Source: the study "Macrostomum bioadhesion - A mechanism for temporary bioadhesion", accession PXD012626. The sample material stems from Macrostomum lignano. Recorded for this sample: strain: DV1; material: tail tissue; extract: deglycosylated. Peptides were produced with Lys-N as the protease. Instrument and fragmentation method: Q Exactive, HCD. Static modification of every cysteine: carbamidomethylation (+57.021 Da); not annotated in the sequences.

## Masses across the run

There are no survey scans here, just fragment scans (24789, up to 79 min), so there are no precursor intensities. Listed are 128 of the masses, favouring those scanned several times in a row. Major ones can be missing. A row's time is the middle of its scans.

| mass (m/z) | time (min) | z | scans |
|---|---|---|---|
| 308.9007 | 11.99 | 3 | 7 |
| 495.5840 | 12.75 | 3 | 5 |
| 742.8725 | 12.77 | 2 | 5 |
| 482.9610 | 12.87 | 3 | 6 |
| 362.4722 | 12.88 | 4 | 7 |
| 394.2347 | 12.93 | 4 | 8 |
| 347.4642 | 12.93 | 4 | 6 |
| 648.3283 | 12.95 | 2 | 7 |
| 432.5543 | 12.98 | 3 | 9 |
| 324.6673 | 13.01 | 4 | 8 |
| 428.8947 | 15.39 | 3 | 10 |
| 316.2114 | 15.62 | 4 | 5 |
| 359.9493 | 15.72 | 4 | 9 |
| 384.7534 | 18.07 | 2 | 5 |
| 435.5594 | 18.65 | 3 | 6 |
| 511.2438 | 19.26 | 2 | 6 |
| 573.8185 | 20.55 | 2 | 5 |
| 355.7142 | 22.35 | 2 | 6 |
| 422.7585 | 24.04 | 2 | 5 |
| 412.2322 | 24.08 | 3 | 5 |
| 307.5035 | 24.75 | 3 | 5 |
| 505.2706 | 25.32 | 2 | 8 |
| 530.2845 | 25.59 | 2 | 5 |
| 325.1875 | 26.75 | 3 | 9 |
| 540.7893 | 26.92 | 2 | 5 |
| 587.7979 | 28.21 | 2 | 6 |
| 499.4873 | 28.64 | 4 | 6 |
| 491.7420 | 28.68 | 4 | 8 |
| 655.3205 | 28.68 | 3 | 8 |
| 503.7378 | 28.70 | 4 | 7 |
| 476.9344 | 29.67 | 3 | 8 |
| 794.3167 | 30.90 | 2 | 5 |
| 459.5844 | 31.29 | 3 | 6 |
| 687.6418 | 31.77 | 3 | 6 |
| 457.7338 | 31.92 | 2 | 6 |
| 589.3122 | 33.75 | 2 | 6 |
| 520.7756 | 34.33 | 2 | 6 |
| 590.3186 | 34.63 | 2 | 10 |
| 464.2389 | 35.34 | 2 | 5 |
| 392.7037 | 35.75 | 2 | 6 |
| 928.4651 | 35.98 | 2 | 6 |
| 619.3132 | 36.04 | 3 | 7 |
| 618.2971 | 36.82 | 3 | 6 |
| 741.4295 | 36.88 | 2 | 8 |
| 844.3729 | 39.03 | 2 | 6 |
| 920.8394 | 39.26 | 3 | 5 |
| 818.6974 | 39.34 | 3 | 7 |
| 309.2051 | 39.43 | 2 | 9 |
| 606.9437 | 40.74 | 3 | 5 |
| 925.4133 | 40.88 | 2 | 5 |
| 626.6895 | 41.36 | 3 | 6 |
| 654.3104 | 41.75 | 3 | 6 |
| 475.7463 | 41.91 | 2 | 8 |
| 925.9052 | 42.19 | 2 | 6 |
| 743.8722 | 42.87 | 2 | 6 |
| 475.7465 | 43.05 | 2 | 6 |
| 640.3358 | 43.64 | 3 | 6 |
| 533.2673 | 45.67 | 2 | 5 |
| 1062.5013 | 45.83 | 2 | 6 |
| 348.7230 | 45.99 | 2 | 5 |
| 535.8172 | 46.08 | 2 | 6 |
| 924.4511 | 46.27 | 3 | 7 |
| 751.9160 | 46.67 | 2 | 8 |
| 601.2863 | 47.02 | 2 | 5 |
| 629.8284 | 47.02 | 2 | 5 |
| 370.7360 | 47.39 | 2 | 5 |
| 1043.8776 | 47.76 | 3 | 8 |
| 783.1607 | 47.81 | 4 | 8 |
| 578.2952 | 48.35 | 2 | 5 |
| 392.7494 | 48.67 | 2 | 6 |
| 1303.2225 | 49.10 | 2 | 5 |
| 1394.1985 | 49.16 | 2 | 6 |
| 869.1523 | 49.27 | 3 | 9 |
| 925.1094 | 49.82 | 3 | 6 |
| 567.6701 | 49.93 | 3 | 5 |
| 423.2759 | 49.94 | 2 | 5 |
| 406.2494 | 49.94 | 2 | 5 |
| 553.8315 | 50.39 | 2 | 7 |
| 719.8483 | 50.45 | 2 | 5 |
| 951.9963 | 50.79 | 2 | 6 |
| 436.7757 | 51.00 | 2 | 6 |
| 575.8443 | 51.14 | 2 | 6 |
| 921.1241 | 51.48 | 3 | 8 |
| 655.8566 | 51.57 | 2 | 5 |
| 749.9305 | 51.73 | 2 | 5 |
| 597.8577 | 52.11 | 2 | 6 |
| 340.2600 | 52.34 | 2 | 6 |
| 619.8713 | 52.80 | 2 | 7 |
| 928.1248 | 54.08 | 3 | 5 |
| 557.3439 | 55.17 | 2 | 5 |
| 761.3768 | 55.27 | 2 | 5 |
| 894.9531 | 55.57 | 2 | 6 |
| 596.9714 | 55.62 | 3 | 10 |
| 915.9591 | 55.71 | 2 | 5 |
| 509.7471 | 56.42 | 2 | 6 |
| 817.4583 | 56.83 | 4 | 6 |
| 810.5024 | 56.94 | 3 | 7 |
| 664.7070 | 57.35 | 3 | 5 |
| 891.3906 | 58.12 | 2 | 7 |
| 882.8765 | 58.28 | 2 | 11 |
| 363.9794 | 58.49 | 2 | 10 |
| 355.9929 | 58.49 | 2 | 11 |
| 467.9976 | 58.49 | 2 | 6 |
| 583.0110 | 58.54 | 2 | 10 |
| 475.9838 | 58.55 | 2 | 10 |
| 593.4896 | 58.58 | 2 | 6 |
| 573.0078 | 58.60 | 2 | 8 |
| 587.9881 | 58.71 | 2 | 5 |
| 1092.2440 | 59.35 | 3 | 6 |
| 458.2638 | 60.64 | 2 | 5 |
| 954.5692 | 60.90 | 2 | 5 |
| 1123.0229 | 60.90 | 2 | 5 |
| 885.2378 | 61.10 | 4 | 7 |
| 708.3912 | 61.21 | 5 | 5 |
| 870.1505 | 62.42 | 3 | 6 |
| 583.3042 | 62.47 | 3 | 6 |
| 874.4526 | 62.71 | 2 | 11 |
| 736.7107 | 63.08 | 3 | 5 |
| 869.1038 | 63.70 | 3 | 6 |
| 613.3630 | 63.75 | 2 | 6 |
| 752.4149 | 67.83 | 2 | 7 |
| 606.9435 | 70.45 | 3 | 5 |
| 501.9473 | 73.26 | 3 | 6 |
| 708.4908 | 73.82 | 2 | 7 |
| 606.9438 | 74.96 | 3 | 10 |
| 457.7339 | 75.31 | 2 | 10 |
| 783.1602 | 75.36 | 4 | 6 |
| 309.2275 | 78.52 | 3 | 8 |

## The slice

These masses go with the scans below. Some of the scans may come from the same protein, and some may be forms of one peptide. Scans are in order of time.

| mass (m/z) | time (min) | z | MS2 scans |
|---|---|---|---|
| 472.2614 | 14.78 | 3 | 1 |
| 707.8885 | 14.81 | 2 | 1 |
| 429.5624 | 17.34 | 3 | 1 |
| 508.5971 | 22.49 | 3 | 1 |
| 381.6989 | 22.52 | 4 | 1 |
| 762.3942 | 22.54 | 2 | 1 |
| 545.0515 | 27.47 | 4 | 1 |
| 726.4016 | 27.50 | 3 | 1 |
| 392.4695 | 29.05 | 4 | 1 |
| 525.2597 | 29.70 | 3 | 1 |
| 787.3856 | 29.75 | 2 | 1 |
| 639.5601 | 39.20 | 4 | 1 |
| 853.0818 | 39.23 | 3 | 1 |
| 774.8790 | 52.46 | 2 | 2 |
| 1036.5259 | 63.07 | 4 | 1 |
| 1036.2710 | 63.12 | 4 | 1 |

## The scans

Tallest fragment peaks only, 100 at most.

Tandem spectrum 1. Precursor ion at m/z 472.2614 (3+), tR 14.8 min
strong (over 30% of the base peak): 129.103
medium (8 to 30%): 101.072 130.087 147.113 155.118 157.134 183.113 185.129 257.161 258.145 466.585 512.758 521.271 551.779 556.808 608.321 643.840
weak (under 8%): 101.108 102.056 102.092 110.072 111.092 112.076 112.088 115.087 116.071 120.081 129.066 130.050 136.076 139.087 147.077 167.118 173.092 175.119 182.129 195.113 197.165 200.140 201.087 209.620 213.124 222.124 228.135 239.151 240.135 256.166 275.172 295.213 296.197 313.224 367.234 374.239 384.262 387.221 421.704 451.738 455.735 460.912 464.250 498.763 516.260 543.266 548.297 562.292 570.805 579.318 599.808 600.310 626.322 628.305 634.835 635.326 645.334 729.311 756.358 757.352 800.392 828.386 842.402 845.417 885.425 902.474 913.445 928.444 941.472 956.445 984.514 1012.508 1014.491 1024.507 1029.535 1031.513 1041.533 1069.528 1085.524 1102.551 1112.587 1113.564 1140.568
Candidate sequences: {"KALAEERENVQK": "confident, 99%"}
Source protein: Spectrin beta chain (BOX15_Mlig013263g1, A0A267FG89)
Interpreted peaks:
ion	m/z
imm. Q	101.072
a1	101.108
imm. E	102.056
imm. R-NH3	112.088
y1-H2O	129.103
y1-NH3	130.087
y1	147.113
internal AL-CO	157.134
internal AE-CO	173.092
b2-H2O	182.129
b2-NH3	183.113
internal AL	185.129
b2	200.140
internal AE	201.087
internal VQ	228.135
internal ALA	256.166
y2-H2O	257.161
y2-NH3	258.145
y2	275.172
b3-H2O	295.213
b3-NH3	296.197
b3	313.224
b4-NH3	367.234
y3	374.239
b4	384.262
y6^2+	387.221
y7^2+	451.738
b8-NH3^2+	455.735
b8^2+	464.250
p-NH3^3+	466.585
b9-NH3^2+	512.758
y8^2+	516.260
b9^2+	521.271
y9-NH3^2+	543.266
y9^2+	551.779
b10-NH3^2+	562.292
b10^2+	570.805
y10-NH3^2+	599.808
y10-NH3^2+ isotope	600.310
y10^2+	608.321
b11-NH3^2+	626.322
b11^2+	634.835
y11-NH3^2+	635.326
y11^2+	643.840
y7	902.474
y8-NH3	1014.491
b9-NH3	1024.507
y8	1031.513
b9	1041.533
y9-NH3	1085.524
y9	1102.551

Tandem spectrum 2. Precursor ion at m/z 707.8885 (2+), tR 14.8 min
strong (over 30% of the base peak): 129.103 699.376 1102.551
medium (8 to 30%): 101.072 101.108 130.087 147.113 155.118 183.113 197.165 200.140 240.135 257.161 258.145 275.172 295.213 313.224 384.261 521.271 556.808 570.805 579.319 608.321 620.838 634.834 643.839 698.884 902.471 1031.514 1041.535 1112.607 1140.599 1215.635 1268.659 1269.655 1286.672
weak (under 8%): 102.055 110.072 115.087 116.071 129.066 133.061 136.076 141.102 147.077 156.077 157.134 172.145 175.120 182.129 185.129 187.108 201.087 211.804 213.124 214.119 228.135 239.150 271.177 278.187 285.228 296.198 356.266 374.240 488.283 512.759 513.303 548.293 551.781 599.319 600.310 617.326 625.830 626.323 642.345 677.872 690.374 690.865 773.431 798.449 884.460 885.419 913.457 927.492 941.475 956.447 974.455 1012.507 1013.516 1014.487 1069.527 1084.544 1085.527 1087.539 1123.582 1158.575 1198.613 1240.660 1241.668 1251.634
The same neutral mass as scan 1, in a different charge state and at about the same time. Recurring here: that scan's y2, y3, y7, y8, y9, y9^2+, y10^2+ and y11^2+.
Candidate sequences: {"KALAEERENVQK": "confident, 99%"}
Source protein: Spectrin beta chain (BOX15_Mlig013263g1, A0A267FG89)
Interpreted peaks:
ion	m/z
imm. Q	101.072
a1	101.108
imm. E	102.055
y1-H2O	129.103
y1-NH3	130.087
y1	147.113
internal AL-CO	157.134
a2	172.145
b2-H2O	182.129
b2-NH3	183.113
internal AL	185.129
b2	200.140
internal AE	201.087
internal NV	214.119
internal VQ	228.135
y2-H2O	257.161
y2-NH3	258.145
y2	275.172
a3	285.228
b3-H2O	295.213
b3-NH3	296.198
b3	313.224
a4	356.266
y3	374.240
b4	384.261
y4	488.283
b9-NH3^2+	512.759
b5	513.303
b9^2+	521.271
y9^2+	551.781
b10^2+	570.805
y5-H2O	599.319
y10^2+	608.321
y5	617.326
b11-H2O^2+	625.830
b11-NH3^2+	626.323
b11^2+	634.834
b6	642.345
y11^2+	643.839
p-H2O^2+	698.884
p-NH3^2+	699.376
y6	773.431
b7	798.449
y7-H2O	884.460
y7	902.471
b8	927.492
y8-NH3	1014.487
y8	1031.514
b9	1041.535
y9-H2O	1084.544
y9-NH3	1085.527
y9	1102.551
a10	1112.607
b10-NH3	1123.582
b10	1140.599
y10-NH3	1198.613
y10	1215.635
a11	1240.660
a11 isotope	1241.668
b11-NH3	1251.634
b11	1268.659
y11-NH3	1269.655
y11	1286.672

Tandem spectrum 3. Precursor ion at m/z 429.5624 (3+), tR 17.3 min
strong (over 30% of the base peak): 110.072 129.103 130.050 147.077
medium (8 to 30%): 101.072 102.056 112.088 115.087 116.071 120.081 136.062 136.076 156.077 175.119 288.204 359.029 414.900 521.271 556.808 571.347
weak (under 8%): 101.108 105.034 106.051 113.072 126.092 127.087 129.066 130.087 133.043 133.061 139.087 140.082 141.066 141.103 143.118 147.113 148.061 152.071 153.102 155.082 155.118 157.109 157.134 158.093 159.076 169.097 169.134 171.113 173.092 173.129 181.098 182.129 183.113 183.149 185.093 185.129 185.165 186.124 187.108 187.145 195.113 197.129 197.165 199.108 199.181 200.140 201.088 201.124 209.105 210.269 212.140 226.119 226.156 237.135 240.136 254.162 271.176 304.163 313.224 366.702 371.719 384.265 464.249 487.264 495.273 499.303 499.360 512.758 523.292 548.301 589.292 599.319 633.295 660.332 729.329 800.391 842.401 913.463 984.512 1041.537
Relative to scan 1, this peptide measures about 128.10 Da lighter. Recurring here: that scan's b2, b3, b4, b8^2+, b9 and b9^2+. Moved by the same mass: scan 1's y2 to 147.077 (y1 here).
Candidate sequences: {"KALAEERENVQ": "probable, 95%"}
Source protein: Spectrin beta chain (BOX15_Mlig013263g1, A0A267FG89)
Interpreted peaks:
ion	m/z
imm. Q	101.072
a1	101.108
imm. E	102.056
imm. R-NH3	112.088
y1-H2O	129.066
y1-NH3	130.050
y1	147.077
b2-H2O	182.129
b2-NH3	183.113
b2	200.140
b3	313.224
b4	384.265
b8^2+	464.249
b9-NH3^2+	512.758
b9^2+	521.271
b9	1041.537

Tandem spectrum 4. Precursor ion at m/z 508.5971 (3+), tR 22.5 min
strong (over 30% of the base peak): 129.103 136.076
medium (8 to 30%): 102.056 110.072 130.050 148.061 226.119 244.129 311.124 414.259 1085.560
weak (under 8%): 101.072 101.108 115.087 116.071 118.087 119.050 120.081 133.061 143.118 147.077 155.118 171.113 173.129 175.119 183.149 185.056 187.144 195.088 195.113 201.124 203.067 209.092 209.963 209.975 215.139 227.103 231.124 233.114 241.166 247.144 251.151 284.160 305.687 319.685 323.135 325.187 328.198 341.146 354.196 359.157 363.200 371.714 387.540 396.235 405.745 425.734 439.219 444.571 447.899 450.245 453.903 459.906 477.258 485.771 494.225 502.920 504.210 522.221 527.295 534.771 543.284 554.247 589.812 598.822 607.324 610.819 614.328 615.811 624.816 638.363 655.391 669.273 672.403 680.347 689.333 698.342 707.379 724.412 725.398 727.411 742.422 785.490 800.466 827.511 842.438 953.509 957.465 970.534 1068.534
Candidate sequences: {"KQRLESIDDKYE": "confident, 99%"}
Source protein: Spectrin beta chain (BOX15_Mlig013263g1, A0A267FG89)
Interpreted peaks:
ion	m/z
imm. Q	101.072
a1	101.108
imm. E	102.056
y1-H2O	130.050
imm. Y	136.076
y1	148.061
internal SI-CO	173.129
internal SI	201.124
internal DK	244.129
y2	311.124
b5-NH3^2+	319.685
b5^2+	328.198
internal DDK	359.157
b6-NH3^2+	363.200
b6^2+	371.714
b3-NH3	396.235
y3	439.219
b8-NH3^2+	477.258
b8^2+	485.771
p-NH3^3+	502.920
internal DDKY	522.221
internal QRLE	527.295
b9-NH3^2+	534.771
b9^2+	543.284
y4	554.247
b10-NH3^2+	598.822
b5-NH3	638.363
b5	655.391
y5	669.273
b11-NH3^2+	680.347
y11-H2O^2+	689.333
y11^2+	698.342
b6-H2O	724.412
b6-NH3	725.398
b6	742.422
b8-NH3	953.509
b8	970.534
b9-NH3	1068.534
b9	1085.560

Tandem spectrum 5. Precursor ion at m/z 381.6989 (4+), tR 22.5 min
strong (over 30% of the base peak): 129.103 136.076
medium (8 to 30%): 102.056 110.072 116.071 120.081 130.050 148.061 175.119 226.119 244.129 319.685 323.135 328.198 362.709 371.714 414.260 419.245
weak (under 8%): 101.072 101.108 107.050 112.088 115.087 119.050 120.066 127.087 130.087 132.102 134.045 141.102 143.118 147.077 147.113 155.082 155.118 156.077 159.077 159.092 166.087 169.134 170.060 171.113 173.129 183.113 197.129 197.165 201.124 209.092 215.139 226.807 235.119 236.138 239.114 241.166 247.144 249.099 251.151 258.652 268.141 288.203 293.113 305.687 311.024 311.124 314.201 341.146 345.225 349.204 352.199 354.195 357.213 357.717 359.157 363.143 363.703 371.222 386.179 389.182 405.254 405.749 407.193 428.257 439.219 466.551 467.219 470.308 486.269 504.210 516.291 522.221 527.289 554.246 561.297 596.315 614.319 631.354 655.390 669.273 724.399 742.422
Same neutral mass as scan 4, at another charge and at about the same time. The peaks in common include scan 4's b5^2+, b6, b6^2+, y1, y2, y3, y4 and y5.
Candidate sequences: {"KQRLESIDDKYE": "confident, 99%"}
Source protein: Spectrin beta chain (BOX15_Mlig013263g1, A0A267FG89)
Interpreted peaks:
ion	m/z
imm. Q	101.072
a1	101.108
imm. E	102.056
imm. R-NH3	112.088
y1-H2O	130.050
imm. Y	136.076
y1	148.061
y2-H2O	293.113
y2	311.124
b5-NH3^2+	319.685
b5^2+	328.198
internal DDK	359.157
b6-H2O^2+	362.709
b6^2+	371.714
internal DKY	407.193
b7^2+	428.257
y3	439.219
internal RLES	486.269
internal DDKY	522.221
y4	554.246
b5	655.390
y5	669.273
b6	742.422

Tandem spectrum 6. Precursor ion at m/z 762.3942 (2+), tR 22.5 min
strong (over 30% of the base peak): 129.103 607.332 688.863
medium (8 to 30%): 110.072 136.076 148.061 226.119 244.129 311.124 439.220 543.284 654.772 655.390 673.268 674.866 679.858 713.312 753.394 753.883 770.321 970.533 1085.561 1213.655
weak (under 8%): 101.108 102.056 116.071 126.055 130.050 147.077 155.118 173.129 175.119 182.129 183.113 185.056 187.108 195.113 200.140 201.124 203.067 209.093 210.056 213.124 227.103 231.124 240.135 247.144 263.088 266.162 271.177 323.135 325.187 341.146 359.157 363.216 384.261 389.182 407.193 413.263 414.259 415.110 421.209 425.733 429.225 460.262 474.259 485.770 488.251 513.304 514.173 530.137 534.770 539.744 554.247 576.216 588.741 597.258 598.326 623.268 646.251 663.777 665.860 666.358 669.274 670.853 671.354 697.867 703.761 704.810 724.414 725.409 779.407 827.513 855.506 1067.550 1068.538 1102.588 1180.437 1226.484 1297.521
Same neutral mass as scan 4, in a different charge state and at about the same time. Recurring here: that scan's b8^2+, b9, b9^2+, y1, y2, y3, y4 and y5.
Candidate sequences: {"KQRLESIDDKYE": "confident, 99%"}
Source protein: Spectrin beta chain (BOX15_Mlig013263g1, A0A267FG89)
Interpreted peaks:
ion	m/z
a1	101.108
imm. E	102.056
y1-H2O	130.050
imm. Y	136.076
y1	148.061
internal SI-CO	173.129
internal SI-H2O	183.113
internal SI	201.124
b2-NH3	240.135
internal DK	244.129
y2	311.124
internal DDK	359.157
internal DKY	407.193
b3	413.263
y3-H2O	421.209
y3	439.220
b8^2+	485.770
b9-NH3^2+	534.770
b9^2+	543.284
y4	554.247
b10-H2O^2+	598.326
b10^2+	607.332
b5	655.390
y5	669.274
b11-H2O^2+	679.858
b11^2+	688.863
b6-H2O	724.414
p-NH3^2+	753.883
a7	827.513
b7	855.506
b8	970.533
b9-H2O	1067.550
b9-NH3	1068.538
b9	1085.561
b10	1213.655

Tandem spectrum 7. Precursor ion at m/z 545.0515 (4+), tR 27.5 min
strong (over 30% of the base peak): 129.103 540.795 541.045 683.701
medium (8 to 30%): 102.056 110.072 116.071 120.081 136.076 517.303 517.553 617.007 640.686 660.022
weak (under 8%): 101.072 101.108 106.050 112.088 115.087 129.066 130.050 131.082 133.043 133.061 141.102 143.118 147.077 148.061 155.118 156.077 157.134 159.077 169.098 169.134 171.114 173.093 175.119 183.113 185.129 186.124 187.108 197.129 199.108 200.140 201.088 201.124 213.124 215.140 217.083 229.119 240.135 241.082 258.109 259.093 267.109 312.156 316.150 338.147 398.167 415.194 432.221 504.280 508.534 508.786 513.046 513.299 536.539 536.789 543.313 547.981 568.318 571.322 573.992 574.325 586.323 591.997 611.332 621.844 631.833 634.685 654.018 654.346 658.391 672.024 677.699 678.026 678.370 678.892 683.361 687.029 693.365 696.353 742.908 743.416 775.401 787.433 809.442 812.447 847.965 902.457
Candidate sequences: {"KAEHAREIALRDELIRQE": "confident, 99%"}
Source protein: Spectrin beta chain (BOX15_Mlig013263g1, A0A267FG89)
Interpreted peaks:
ion	m/z
imm. Q	101.072
a1	101.108
imm. E	102.056
imm. H	110.072
imm. R-NH3	112.088
y1-H2O	130.050
y1	148.061
internal IA-CO	157.134
internal AE-CO	173.093
b2-NH3	183.113
internal IA	185.129
b2	200.140
internal AE	201.088
y2-H2O	258.109
y2-NH3	259.093
internal EH	267.109
b3-NH3	312.156
internal AEH	338.147
y3-NH3	415.194
y3	432.221
p-NH3^4+	540.795
p-NH3^4+ isotope	541.045
y14^3+	571.322
y9^2+	586.323
y15^3+	617.007
y10^2+	621.844
y5	658.391
y16^3+	660.022
y17^3+	683.701
y12^2+	742.908
y12^2+ isotope	743.416
y6	787.433
y13-NH3^2+	812.447
y14-NH3^2+	847.965
y7	902.457

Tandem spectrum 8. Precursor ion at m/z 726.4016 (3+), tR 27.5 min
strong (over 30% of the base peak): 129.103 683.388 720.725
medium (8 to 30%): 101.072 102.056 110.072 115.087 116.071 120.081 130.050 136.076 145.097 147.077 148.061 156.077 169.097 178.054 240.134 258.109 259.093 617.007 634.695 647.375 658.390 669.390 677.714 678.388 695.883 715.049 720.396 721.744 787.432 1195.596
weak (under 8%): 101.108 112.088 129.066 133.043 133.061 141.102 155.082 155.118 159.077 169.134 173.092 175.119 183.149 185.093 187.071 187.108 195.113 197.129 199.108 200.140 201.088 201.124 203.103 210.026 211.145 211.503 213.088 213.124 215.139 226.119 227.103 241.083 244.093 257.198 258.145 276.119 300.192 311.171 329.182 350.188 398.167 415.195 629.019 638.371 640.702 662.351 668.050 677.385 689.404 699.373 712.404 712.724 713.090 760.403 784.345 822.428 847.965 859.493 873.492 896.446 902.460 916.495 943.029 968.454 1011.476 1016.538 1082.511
The same neutral mass as scan 7, at another charge and at about the same time. Recurring here: scan 7's b2, y1, y5, y6, y7 and y15^3+.
Candidate sequences: {"KAEHAREIALRDELIRQE": "confident, 99%"}
Source protein: Spectrin beta chain (BOX15_Mlig013263g1, A0A267FG89)
Interpreted peaks:
ion	m/z
imm. Q	101.072
a1	101.108
imm. E	102.056
imm. H	110.072
imm. R-NH3	112.088
y1-H2O	130.050
y1	148.061
b2	200.140
y2-H2O	258.109
y2-NH3	259.093
y2	276.119
b3-H2O	311.171
b3	329.182
y3-NH3	415.195
y15^3+	617.007
b11^2+	638.371
y5	658.390
y11^2+	678.388
b12^2+	695.883
p-H2O^3+	720.396
p-NH3^3+	720.725
b13^2+	760.403
y6	787.432
b7	822.428
y14-NH3^2+	847.965
b15^2+	873.492
y7	902.460
y15-NH3^2+	916.495
b16-NH3^2+	943.029
y17-NH3^2+	1016.538

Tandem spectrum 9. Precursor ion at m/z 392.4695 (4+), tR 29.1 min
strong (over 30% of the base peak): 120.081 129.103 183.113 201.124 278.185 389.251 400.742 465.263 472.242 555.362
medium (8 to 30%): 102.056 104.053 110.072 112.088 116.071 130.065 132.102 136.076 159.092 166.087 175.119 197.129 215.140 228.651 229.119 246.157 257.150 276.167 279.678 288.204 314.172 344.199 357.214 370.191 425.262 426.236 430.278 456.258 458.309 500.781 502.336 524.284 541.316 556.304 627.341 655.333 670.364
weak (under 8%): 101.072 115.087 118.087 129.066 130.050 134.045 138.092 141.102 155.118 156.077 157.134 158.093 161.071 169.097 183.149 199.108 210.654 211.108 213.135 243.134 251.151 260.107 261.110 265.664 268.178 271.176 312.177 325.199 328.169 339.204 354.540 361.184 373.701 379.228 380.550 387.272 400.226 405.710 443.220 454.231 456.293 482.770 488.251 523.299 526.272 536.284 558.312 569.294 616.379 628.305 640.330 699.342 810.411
Candidate sequences: {"KQRLDDALAMHRL": "probable, 90%"}
Source protein: Spectrin beta chain (BOX15_Mlig013263g1, A0A267FG89)
Interpreted peaks:
ion	m/z
imm. Q	101.072
imm. M	104.053
imm. H	110.072
imm. R-NH3	112.088
y1	132.102
y3^2+	213.135
y2-NH3	271.176
y2	288.204
y5^2+	314.172
b6-NH3^2+	370.191
b7-NH3^2+	405.710
y3	425.262
y4	556.304
y10-NH3^2+	569.294
y5	627.341
b11^2+	640.330
b7-NH3	810.411

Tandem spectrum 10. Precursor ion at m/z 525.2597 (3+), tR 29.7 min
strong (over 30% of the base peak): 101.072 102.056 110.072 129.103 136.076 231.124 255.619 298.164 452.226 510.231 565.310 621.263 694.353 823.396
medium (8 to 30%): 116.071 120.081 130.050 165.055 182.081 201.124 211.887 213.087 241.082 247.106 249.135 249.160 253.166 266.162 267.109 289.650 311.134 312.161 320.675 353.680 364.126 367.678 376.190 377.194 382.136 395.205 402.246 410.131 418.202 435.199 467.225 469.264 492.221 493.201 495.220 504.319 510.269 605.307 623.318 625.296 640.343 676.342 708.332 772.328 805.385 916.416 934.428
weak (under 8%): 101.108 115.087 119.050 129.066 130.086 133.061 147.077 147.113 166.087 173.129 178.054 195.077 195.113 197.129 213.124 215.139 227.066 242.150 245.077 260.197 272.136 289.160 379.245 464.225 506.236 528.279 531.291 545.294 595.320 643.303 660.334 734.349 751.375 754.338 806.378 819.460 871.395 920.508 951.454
Candidate sequences: {"KHEDLQEEIRNY": "confident, 99%"}
Source protein: Spectrin beta chain (BOX15_Mlig013263g1, A0A267FG89)
Interpreted peaks:
ion	m/z
imm. Q	101.072
a1	101.108
imm. E	102.056
imm. H	110.072
imm. Y	136.076
y1	182.081
internal ED-H2O	227.066
internal LQ	242.150
internal ED	245.077
b4-NH3^2+	247.106
b2-NH3	249.135
b4^2+	255.619
b2	266.162
internal HE	267.109
b5^2+	312.161
internal HED-H2O	364.126
b6-NH3^2+	367.678
b6^2+	376.190
b3-H2O	377.194
internal HED	382.136
b3	395.205
y3-NH3	435.199
y3	452.226
y7-H2O^2+	467.225
b4-H2O	492.221
b4-NH3	493.201
internal HEDL	495.220
b4	510.231
internal EEIR	528.279
y4	565.310
a5	595.320
b5-H2O	605.307
b5	623.318
y5-H2O	676.342
y5	694.353
b6-NH3	734.349
b6	751.375
y6-H2O	805.385
y6	823.396
y7-NH3	934.428
y7	951.454

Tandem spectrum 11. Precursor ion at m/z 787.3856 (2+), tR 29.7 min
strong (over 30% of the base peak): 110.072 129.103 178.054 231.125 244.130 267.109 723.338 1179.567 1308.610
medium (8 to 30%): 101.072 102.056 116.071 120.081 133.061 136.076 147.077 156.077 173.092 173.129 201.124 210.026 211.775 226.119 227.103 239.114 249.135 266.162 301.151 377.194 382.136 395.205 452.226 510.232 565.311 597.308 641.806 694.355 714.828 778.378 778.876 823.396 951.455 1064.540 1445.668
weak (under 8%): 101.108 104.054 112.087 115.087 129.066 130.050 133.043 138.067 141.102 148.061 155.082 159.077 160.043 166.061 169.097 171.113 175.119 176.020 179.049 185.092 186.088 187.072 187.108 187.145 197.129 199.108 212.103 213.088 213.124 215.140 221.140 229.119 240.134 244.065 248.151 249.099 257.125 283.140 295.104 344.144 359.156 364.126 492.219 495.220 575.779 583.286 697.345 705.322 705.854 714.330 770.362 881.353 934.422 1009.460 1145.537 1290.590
The same neutral mass as scan 10, in a different charge state and at about the same time. The peaks in common include that scan's b2, b3, b4, y3, y4, y5, y6 and y7.
Candidate sequences: {"KHEDLQEEIRNY": "confident, 99%"}
Source protein: Spectrin beta chain (BOX15_Mlig013263g1, A0A267FG89)
Interpreted peaks:
ion	m/z
imm. Q	101.072
a1	101.108
imm. E	102.056
imm. H	110.072
imm. R-NH3	112.087
imm. Y	136.076
internal DL-CO	201.124
internal DL	229.119
internal HE-CO	239.114
b2-H2O	248.151
internal HE-H2O	249.099
b2-NH3	249.135
b2	266.162
internal HE	267.109
internal HED-H2O	364.126
b3-H2O	377.194
internal HED	382.136
b3	395.205
y3	452.226
b4-H2O	492.219
internal HEDL	495.220
b4	510.232
y4	565.311
y5	694.355
y11-H2O^2+	714.330
y11-NH3^2+	714.828
y11^2+	723.338
p-H2O^2+	778.378
p-NH3^2+	778.876
y6	823.396
y7-NH3	934.422
y7	951.455
b8	1009.460
y8	1064.540
y9	1179.567
y10-H2O	1290.590
y10	1308.610
y11	1445.668

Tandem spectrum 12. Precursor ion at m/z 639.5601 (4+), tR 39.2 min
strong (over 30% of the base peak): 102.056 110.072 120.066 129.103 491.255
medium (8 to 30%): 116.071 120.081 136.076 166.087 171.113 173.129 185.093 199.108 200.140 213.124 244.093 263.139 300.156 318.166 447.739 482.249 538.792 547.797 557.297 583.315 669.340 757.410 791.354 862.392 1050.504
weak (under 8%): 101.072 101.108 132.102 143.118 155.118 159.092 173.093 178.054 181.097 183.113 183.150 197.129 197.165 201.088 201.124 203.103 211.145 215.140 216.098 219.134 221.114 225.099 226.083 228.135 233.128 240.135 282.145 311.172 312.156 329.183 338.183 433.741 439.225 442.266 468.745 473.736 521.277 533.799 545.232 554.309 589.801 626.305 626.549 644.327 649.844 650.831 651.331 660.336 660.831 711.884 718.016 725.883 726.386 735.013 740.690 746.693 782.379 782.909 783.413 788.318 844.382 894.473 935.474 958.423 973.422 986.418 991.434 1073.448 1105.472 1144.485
Candidate sequences: {"KAEIDSLHSLADGLNEADRDSPTT": "confident, 99%"}
Source protein: Spectrin beta chain (BOX15_Mlig013263g1, A0A267FG89)
Interpreted peaks:
ion	m/z
a1	101.108
y1-H2O	102.056
imm. H	110.072
y1	120.066
internal GL-CO	143.118
internal GL	171.113
internal AE-CO	173.093
internal SL-CO	173.129
internal PT-H2O	181.097
b2-NH3	183.113
internal SP	185.093
internal PT	199.108
b2	200.140
internal AE	201.088
internal SL	201.124
y2-H2O	203.103
b4-NH3^2+	213.124
internal NE-CO	216.098
y2	221.114
internal HS	225.099
internal NE-H2O	226.083
internal LN	228.135
internal NE	244.093
y3-H2O	300.156
b3-H2O	311.172
b3-NH3	312.156
y3	318.166
b3	329.183
internal SLH	338.183
b8-NH3^2+	439.225
b4	442.266
b8^2+	447.739
b9-H2O^2+	482.249
b9^2+	491.255
b10-H2O^2+	538.792
b10^2+	547.797
b5	557.297
b11^2+	583.315
b6	644.327
b13-H2O^2+	660.336
b13-NH3^2+	660.831
b13^2+	669.340
b14^2+	725.883
b14^2+ isotope	726.386
b21^3+	746.693
b7	757.410
b15^2+	782.909
b15^2+ isotope	783.413
y7	791.354
y8-H2O	844.382
y8	862.392
b8	894.473
y9-H2O	973.422
y9	991.434
y10	1105.472

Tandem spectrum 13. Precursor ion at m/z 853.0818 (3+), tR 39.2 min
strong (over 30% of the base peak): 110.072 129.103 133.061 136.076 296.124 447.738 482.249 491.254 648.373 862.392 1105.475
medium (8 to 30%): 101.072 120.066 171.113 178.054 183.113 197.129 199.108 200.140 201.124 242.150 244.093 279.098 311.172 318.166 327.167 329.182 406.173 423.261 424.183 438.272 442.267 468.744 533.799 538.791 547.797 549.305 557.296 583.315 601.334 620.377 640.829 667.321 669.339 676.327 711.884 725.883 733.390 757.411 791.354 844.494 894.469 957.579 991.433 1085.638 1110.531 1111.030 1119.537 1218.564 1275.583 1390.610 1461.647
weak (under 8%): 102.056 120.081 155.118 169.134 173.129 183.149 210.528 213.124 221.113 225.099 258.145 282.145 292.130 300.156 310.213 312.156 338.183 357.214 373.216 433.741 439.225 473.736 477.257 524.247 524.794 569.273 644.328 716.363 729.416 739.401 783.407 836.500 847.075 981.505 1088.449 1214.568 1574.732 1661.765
Candidate sequences: {"KAEIDSLHSLADGLNEADRDSPTT at M+2": "confident, 99%"}
Source protein: Spectrin beta chain (BOX15_Mlig013263g1, A0A267FG89)
Interpreted peaks:
ion	m/z
y1-H2O	102.056
imm. H	110.072
y1	120.066
internal GL	171.113
internal SL-CO	173.129
b2-NH3	183.113
internal PT	199.108
b2	200.140
internal SL	201.124
b4-NH3^2+	213.124
y2	221.113
internal HS	225.099
internal NE	244.093
y3-H2O	300.156
b3-H2O	311.172
b3-NH3	312.156
y3	318.166
b3	329.182
internal SLH	338.183
b8-NH3^2+	439.225
b4	442.267
b8^2+	447.738
b9-H2O^2+	482.249
b9^2+	491.254
b10-H2O^2+	538.791
b10^2+	547.797
b5	557.296
b11^2+	583.315
b12^2+	640.829
b6	644.328
b13^2+	669.339
y6	676.327
b14^2+	725.883
a7	729.416
b7-H2O	739.401
b7	757.411
y7	791.354
y8	862.392
b8	894.469
b9	981.505
y9	991.433
y10-NH3	1088.449
y10	1105.475
b21-H2O^2+	1110.531
b21-NH3^2+	1111.030
b21^2+	1119.537
y11	1218.564
y12	1275.583
y13	1390.610
y14	1461.647
y15	1574.732
y16	1661.765

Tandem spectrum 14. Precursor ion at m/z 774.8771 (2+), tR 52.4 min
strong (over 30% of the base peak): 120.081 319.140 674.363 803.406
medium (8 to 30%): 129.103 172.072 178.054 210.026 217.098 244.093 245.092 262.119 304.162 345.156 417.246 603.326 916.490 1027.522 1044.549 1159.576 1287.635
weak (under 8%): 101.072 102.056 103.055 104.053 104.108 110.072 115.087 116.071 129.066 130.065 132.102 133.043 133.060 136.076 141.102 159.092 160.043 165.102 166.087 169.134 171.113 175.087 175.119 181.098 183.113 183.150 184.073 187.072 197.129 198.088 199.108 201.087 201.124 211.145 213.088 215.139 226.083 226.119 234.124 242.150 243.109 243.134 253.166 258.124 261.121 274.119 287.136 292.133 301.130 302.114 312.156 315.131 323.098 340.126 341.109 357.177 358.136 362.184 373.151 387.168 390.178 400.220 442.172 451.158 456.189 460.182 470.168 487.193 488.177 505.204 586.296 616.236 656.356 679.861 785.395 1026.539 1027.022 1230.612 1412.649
Candidate sequences: {"FNGADQLEAWIRE": "confident, 99%"}
Source protein: Spectrin beta chain (BOX15_Mlig013263g1, A0A267FG89)
Interpreted peaks:
ion	m/z
imm. Q	101.072
imm. E	102.056
imm. F	120.081
internal GA	129.066
imm. W	159.092
internal NG	172.072
internal AD	187.072
internal EA	201.087
internal LE-CO	215.139
a2	234.124
internal QL	242.150
internal NGA	243.109
internal LE	243.134
internal DQ	244.093
b2-NH3	245.092
internal AW	258.124
b2	262.119
y2-NH3	287.136
b3-H2O	301.130
b3-NH3	302.114
y2	304.162
internal ADQ	315.131
b3	319.140
internal DQL	357.177
internal NGAD	358.136
a4	362.184
b4-NH3	373.151
internal EAW	387.168
b4	390.178
y3-NH3	400.220
y3	417.246
b5-H2O	487.193
b5-NH3	488.177
b5	505.204
y4-NH3	586.296
y4	603.326
b6-NH3	616.236
y5-H2O	656.356
y5	674.363
y6-H2O	785.395
y6	803.406
y7	916.490
y8-H2O	1026.539
y8-NH3	1027.522
y8	1044.549
y9	1159.576
y10	1230.612
y11	1287.635

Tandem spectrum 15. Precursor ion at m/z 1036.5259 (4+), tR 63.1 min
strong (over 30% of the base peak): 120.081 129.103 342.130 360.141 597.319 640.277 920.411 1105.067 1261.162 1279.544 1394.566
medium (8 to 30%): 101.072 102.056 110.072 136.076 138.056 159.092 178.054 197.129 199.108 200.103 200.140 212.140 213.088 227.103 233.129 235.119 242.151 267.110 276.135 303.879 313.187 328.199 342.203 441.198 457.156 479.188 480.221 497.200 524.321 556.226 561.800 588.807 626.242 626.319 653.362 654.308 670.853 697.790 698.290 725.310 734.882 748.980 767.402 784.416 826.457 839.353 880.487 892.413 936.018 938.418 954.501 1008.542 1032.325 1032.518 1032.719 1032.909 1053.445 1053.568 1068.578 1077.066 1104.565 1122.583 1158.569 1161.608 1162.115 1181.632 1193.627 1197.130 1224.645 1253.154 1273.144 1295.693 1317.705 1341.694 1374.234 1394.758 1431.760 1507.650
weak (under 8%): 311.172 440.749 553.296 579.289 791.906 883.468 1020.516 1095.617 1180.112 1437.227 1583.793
Candidate sequences: {"KAQPVENLQNAFQVAEDRLGLAQLLDPEDVNVEHPDE at M+2": "confident, 99%"}
Source protein: Spectrin beta chain (BOX15_Mlig013263g1, A0A267FG89)
Interpreted peaks:
ion	m/z
imm. Q	101.072
imm. E	102.056
imm. H	110.072
imm. F	120.081
internal PV	197.129
internal PE-CO	199.108
internal AQ	200.103
b2	200.140
internal DP	213.088
internal PE	227.103
internal HP	235.119
internal LQ	242.151
internal EH	267.110
internal FQ	276.135
b3-NH3	311.172
internal LAQ	313.187
b3	328.199
y3-H2O	342.130
internal LLD	342.203
y3	360.141
b8^2+	440.749
internal PEDV	441.198
internal DPED	457.156
y4-H2O	479.188
internal NVEH	480.221
y4	497.200
b5	524.321
internal PVENL	553.296
b10^2+	561.800
b11-NH3^2+	588.807
b11^2+	597.319
y5	626.242
y11^2+	640.277
b6	653.362
internal PEDVNV	654.308
b12^2+	670.853
y12^2+	697.790
y12^2+ isotope	698.290
y6	725.310
b13^2+	734.882
b7	767.402
b14^2+	784.416
y7	839.353
b8	880.487
y8-H2O	920.411
y8	938.418
b9	1008.542
y9	1053.445
b20^2+	1105.067
b10	1122.583
b21^2+	1161.608
b21^2+ isotope	1162.115
b11	1193.627
b22^2+	1197.130
b23^2+	1261.162
y11	1279.544
b24^2+	1317.705
b25^2+	1374.234
y12	1394.566
b26^2+	1431.760
y13	1507.650

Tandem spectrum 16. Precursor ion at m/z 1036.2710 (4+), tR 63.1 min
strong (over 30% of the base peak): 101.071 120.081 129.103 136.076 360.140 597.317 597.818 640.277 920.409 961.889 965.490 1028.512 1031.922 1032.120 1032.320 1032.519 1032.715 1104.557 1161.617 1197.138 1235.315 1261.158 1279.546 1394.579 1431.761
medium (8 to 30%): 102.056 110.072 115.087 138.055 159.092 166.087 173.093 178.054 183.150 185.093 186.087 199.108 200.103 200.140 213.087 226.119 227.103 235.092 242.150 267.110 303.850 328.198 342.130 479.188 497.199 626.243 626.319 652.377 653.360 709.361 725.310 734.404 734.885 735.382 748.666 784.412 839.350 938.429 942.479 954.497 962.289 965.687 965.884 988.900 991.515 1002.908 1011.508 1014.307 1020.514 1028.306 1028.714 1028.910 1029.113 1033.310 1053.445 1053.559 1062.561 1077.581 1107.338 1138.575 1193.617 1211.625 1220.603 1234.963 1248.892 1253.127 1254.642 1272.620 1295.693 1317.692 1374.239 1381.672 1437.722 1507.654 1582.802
Candidate sequences: {"KAQPVENLQNAFQVAEDRLGLAQLLDPEDVNVEHPDE at M+1": "confident, 99%"}
Source protein: Spectrin beta chain (BOX15_Mlig013263g1, A0A267FG89)
Interpreted peaks:
ion	m/z
imm. Q	101.071
imm. E	102.056
imm. H	110.072
imm. F	120.081
b2	200.140
internal GLA	242.150
b3	328.198
y3-H2O	342.130
y3	360.140
y4-H2O	479.188
y4	497.199
b11^2+	597.317
b11^2+ isotope	597.818
y5	626.243
y11^2+	640.277
b6	653.360
y6	725.310
b13^2+	734.885
b13^2+ isotope	735.382
b14^2+	784.412
y7	839.350
y8-H2O	920.409
y8	938.429
b9-NH3	991.515
b18-NH3^2+	1011.508
y9	1053.445
b21^2+	1161.617
b11	1193.617
b22^2+	1197.138
b23^2+	1261.158
y11	1279.546
b24^2+	1317.692
b25^2+	1374.239
y12	1394.579
b26^2+	1431.761
y13	1507.654

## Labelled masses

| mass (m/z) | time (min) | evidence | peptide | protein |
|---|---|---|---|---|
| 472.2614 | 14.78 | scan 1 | KALAEERENVQK | Spectrin beta chain (A0A267FG89) |
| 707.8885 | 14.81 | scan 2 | KALAEERENVQK | Spectrin beta chain (A0A267FG89) |
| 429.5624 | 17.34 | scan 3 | KALAEERENVQ | Spectrin beta chain (A0A267FG89) |
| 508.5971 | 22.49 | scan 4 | KQRLESIDDKYE | Spectrin beta chain (A0A267FG89) |
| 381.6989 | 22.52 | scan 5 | KQRLESIDDKYE | Spectrin beta chain (A0A267FG89) |
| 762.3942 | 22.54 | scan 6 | KQRLESIDDKYE | Spectrin beta chain (A0A267FG89) |
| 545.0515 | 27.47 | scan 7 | KAEHAREIALRDELIRQE | Spectrin beta chain (A0A267FG89) |
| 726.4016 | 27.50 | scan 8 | KAEHAREIALRDELIRQE | Spectrin beta chain (A0A267FG89) |
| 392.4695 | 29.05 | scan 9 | KQRLDDALAMHRL | Spectrin beta chain (A0A267FG89) |
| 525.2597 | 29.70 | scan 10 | KHEDLQEEIRNY | Spectrin beta chain (A0A267FG89) |
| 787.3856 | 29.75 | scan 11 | KHEDLQEEIRNY | Spectrin beta chain (A0A267FG89) |
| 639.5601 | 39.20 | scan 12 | KAEIDSLHSLADGLNEADRDSPTT | Spectrin beta chain (A0A267FG89) |
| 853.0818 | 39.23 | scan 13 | KAEIDSLHSLADGLNEADRDSPTT at M+2 | Spectrin beta chain (A0A267FG89) |
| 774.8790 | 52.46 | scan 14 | FNGADQLEAWIRE | Spectrin beta chain (A0A267FG89) |
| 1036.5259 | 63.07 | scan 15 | KAQPVENLQNAFQVAEDRLGLAQLLDPEDVNVEHPDE at M+2 | Spectrin beta chain (A0A267FG89) |
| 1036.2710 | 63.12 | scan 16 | KAQPVENLQNAFQVAEDRLGLAQLLDPEDVNVEHPDE at M+1 | Spectrin beta chain (A0A267FG89) |

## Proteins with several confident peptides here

- Scans 1, 2, 3, 4, 5, 6, 7, 8, 9, 10, 11, 12, 13, 14, 15 and 16: 9 peptides of Spectrin beta chain (BOX15_Mlig013263g1, A0A267FG89). These scans cover residues 43-54, 226-262, 400-417, 789-836 and 846-871 of its 2334 residues.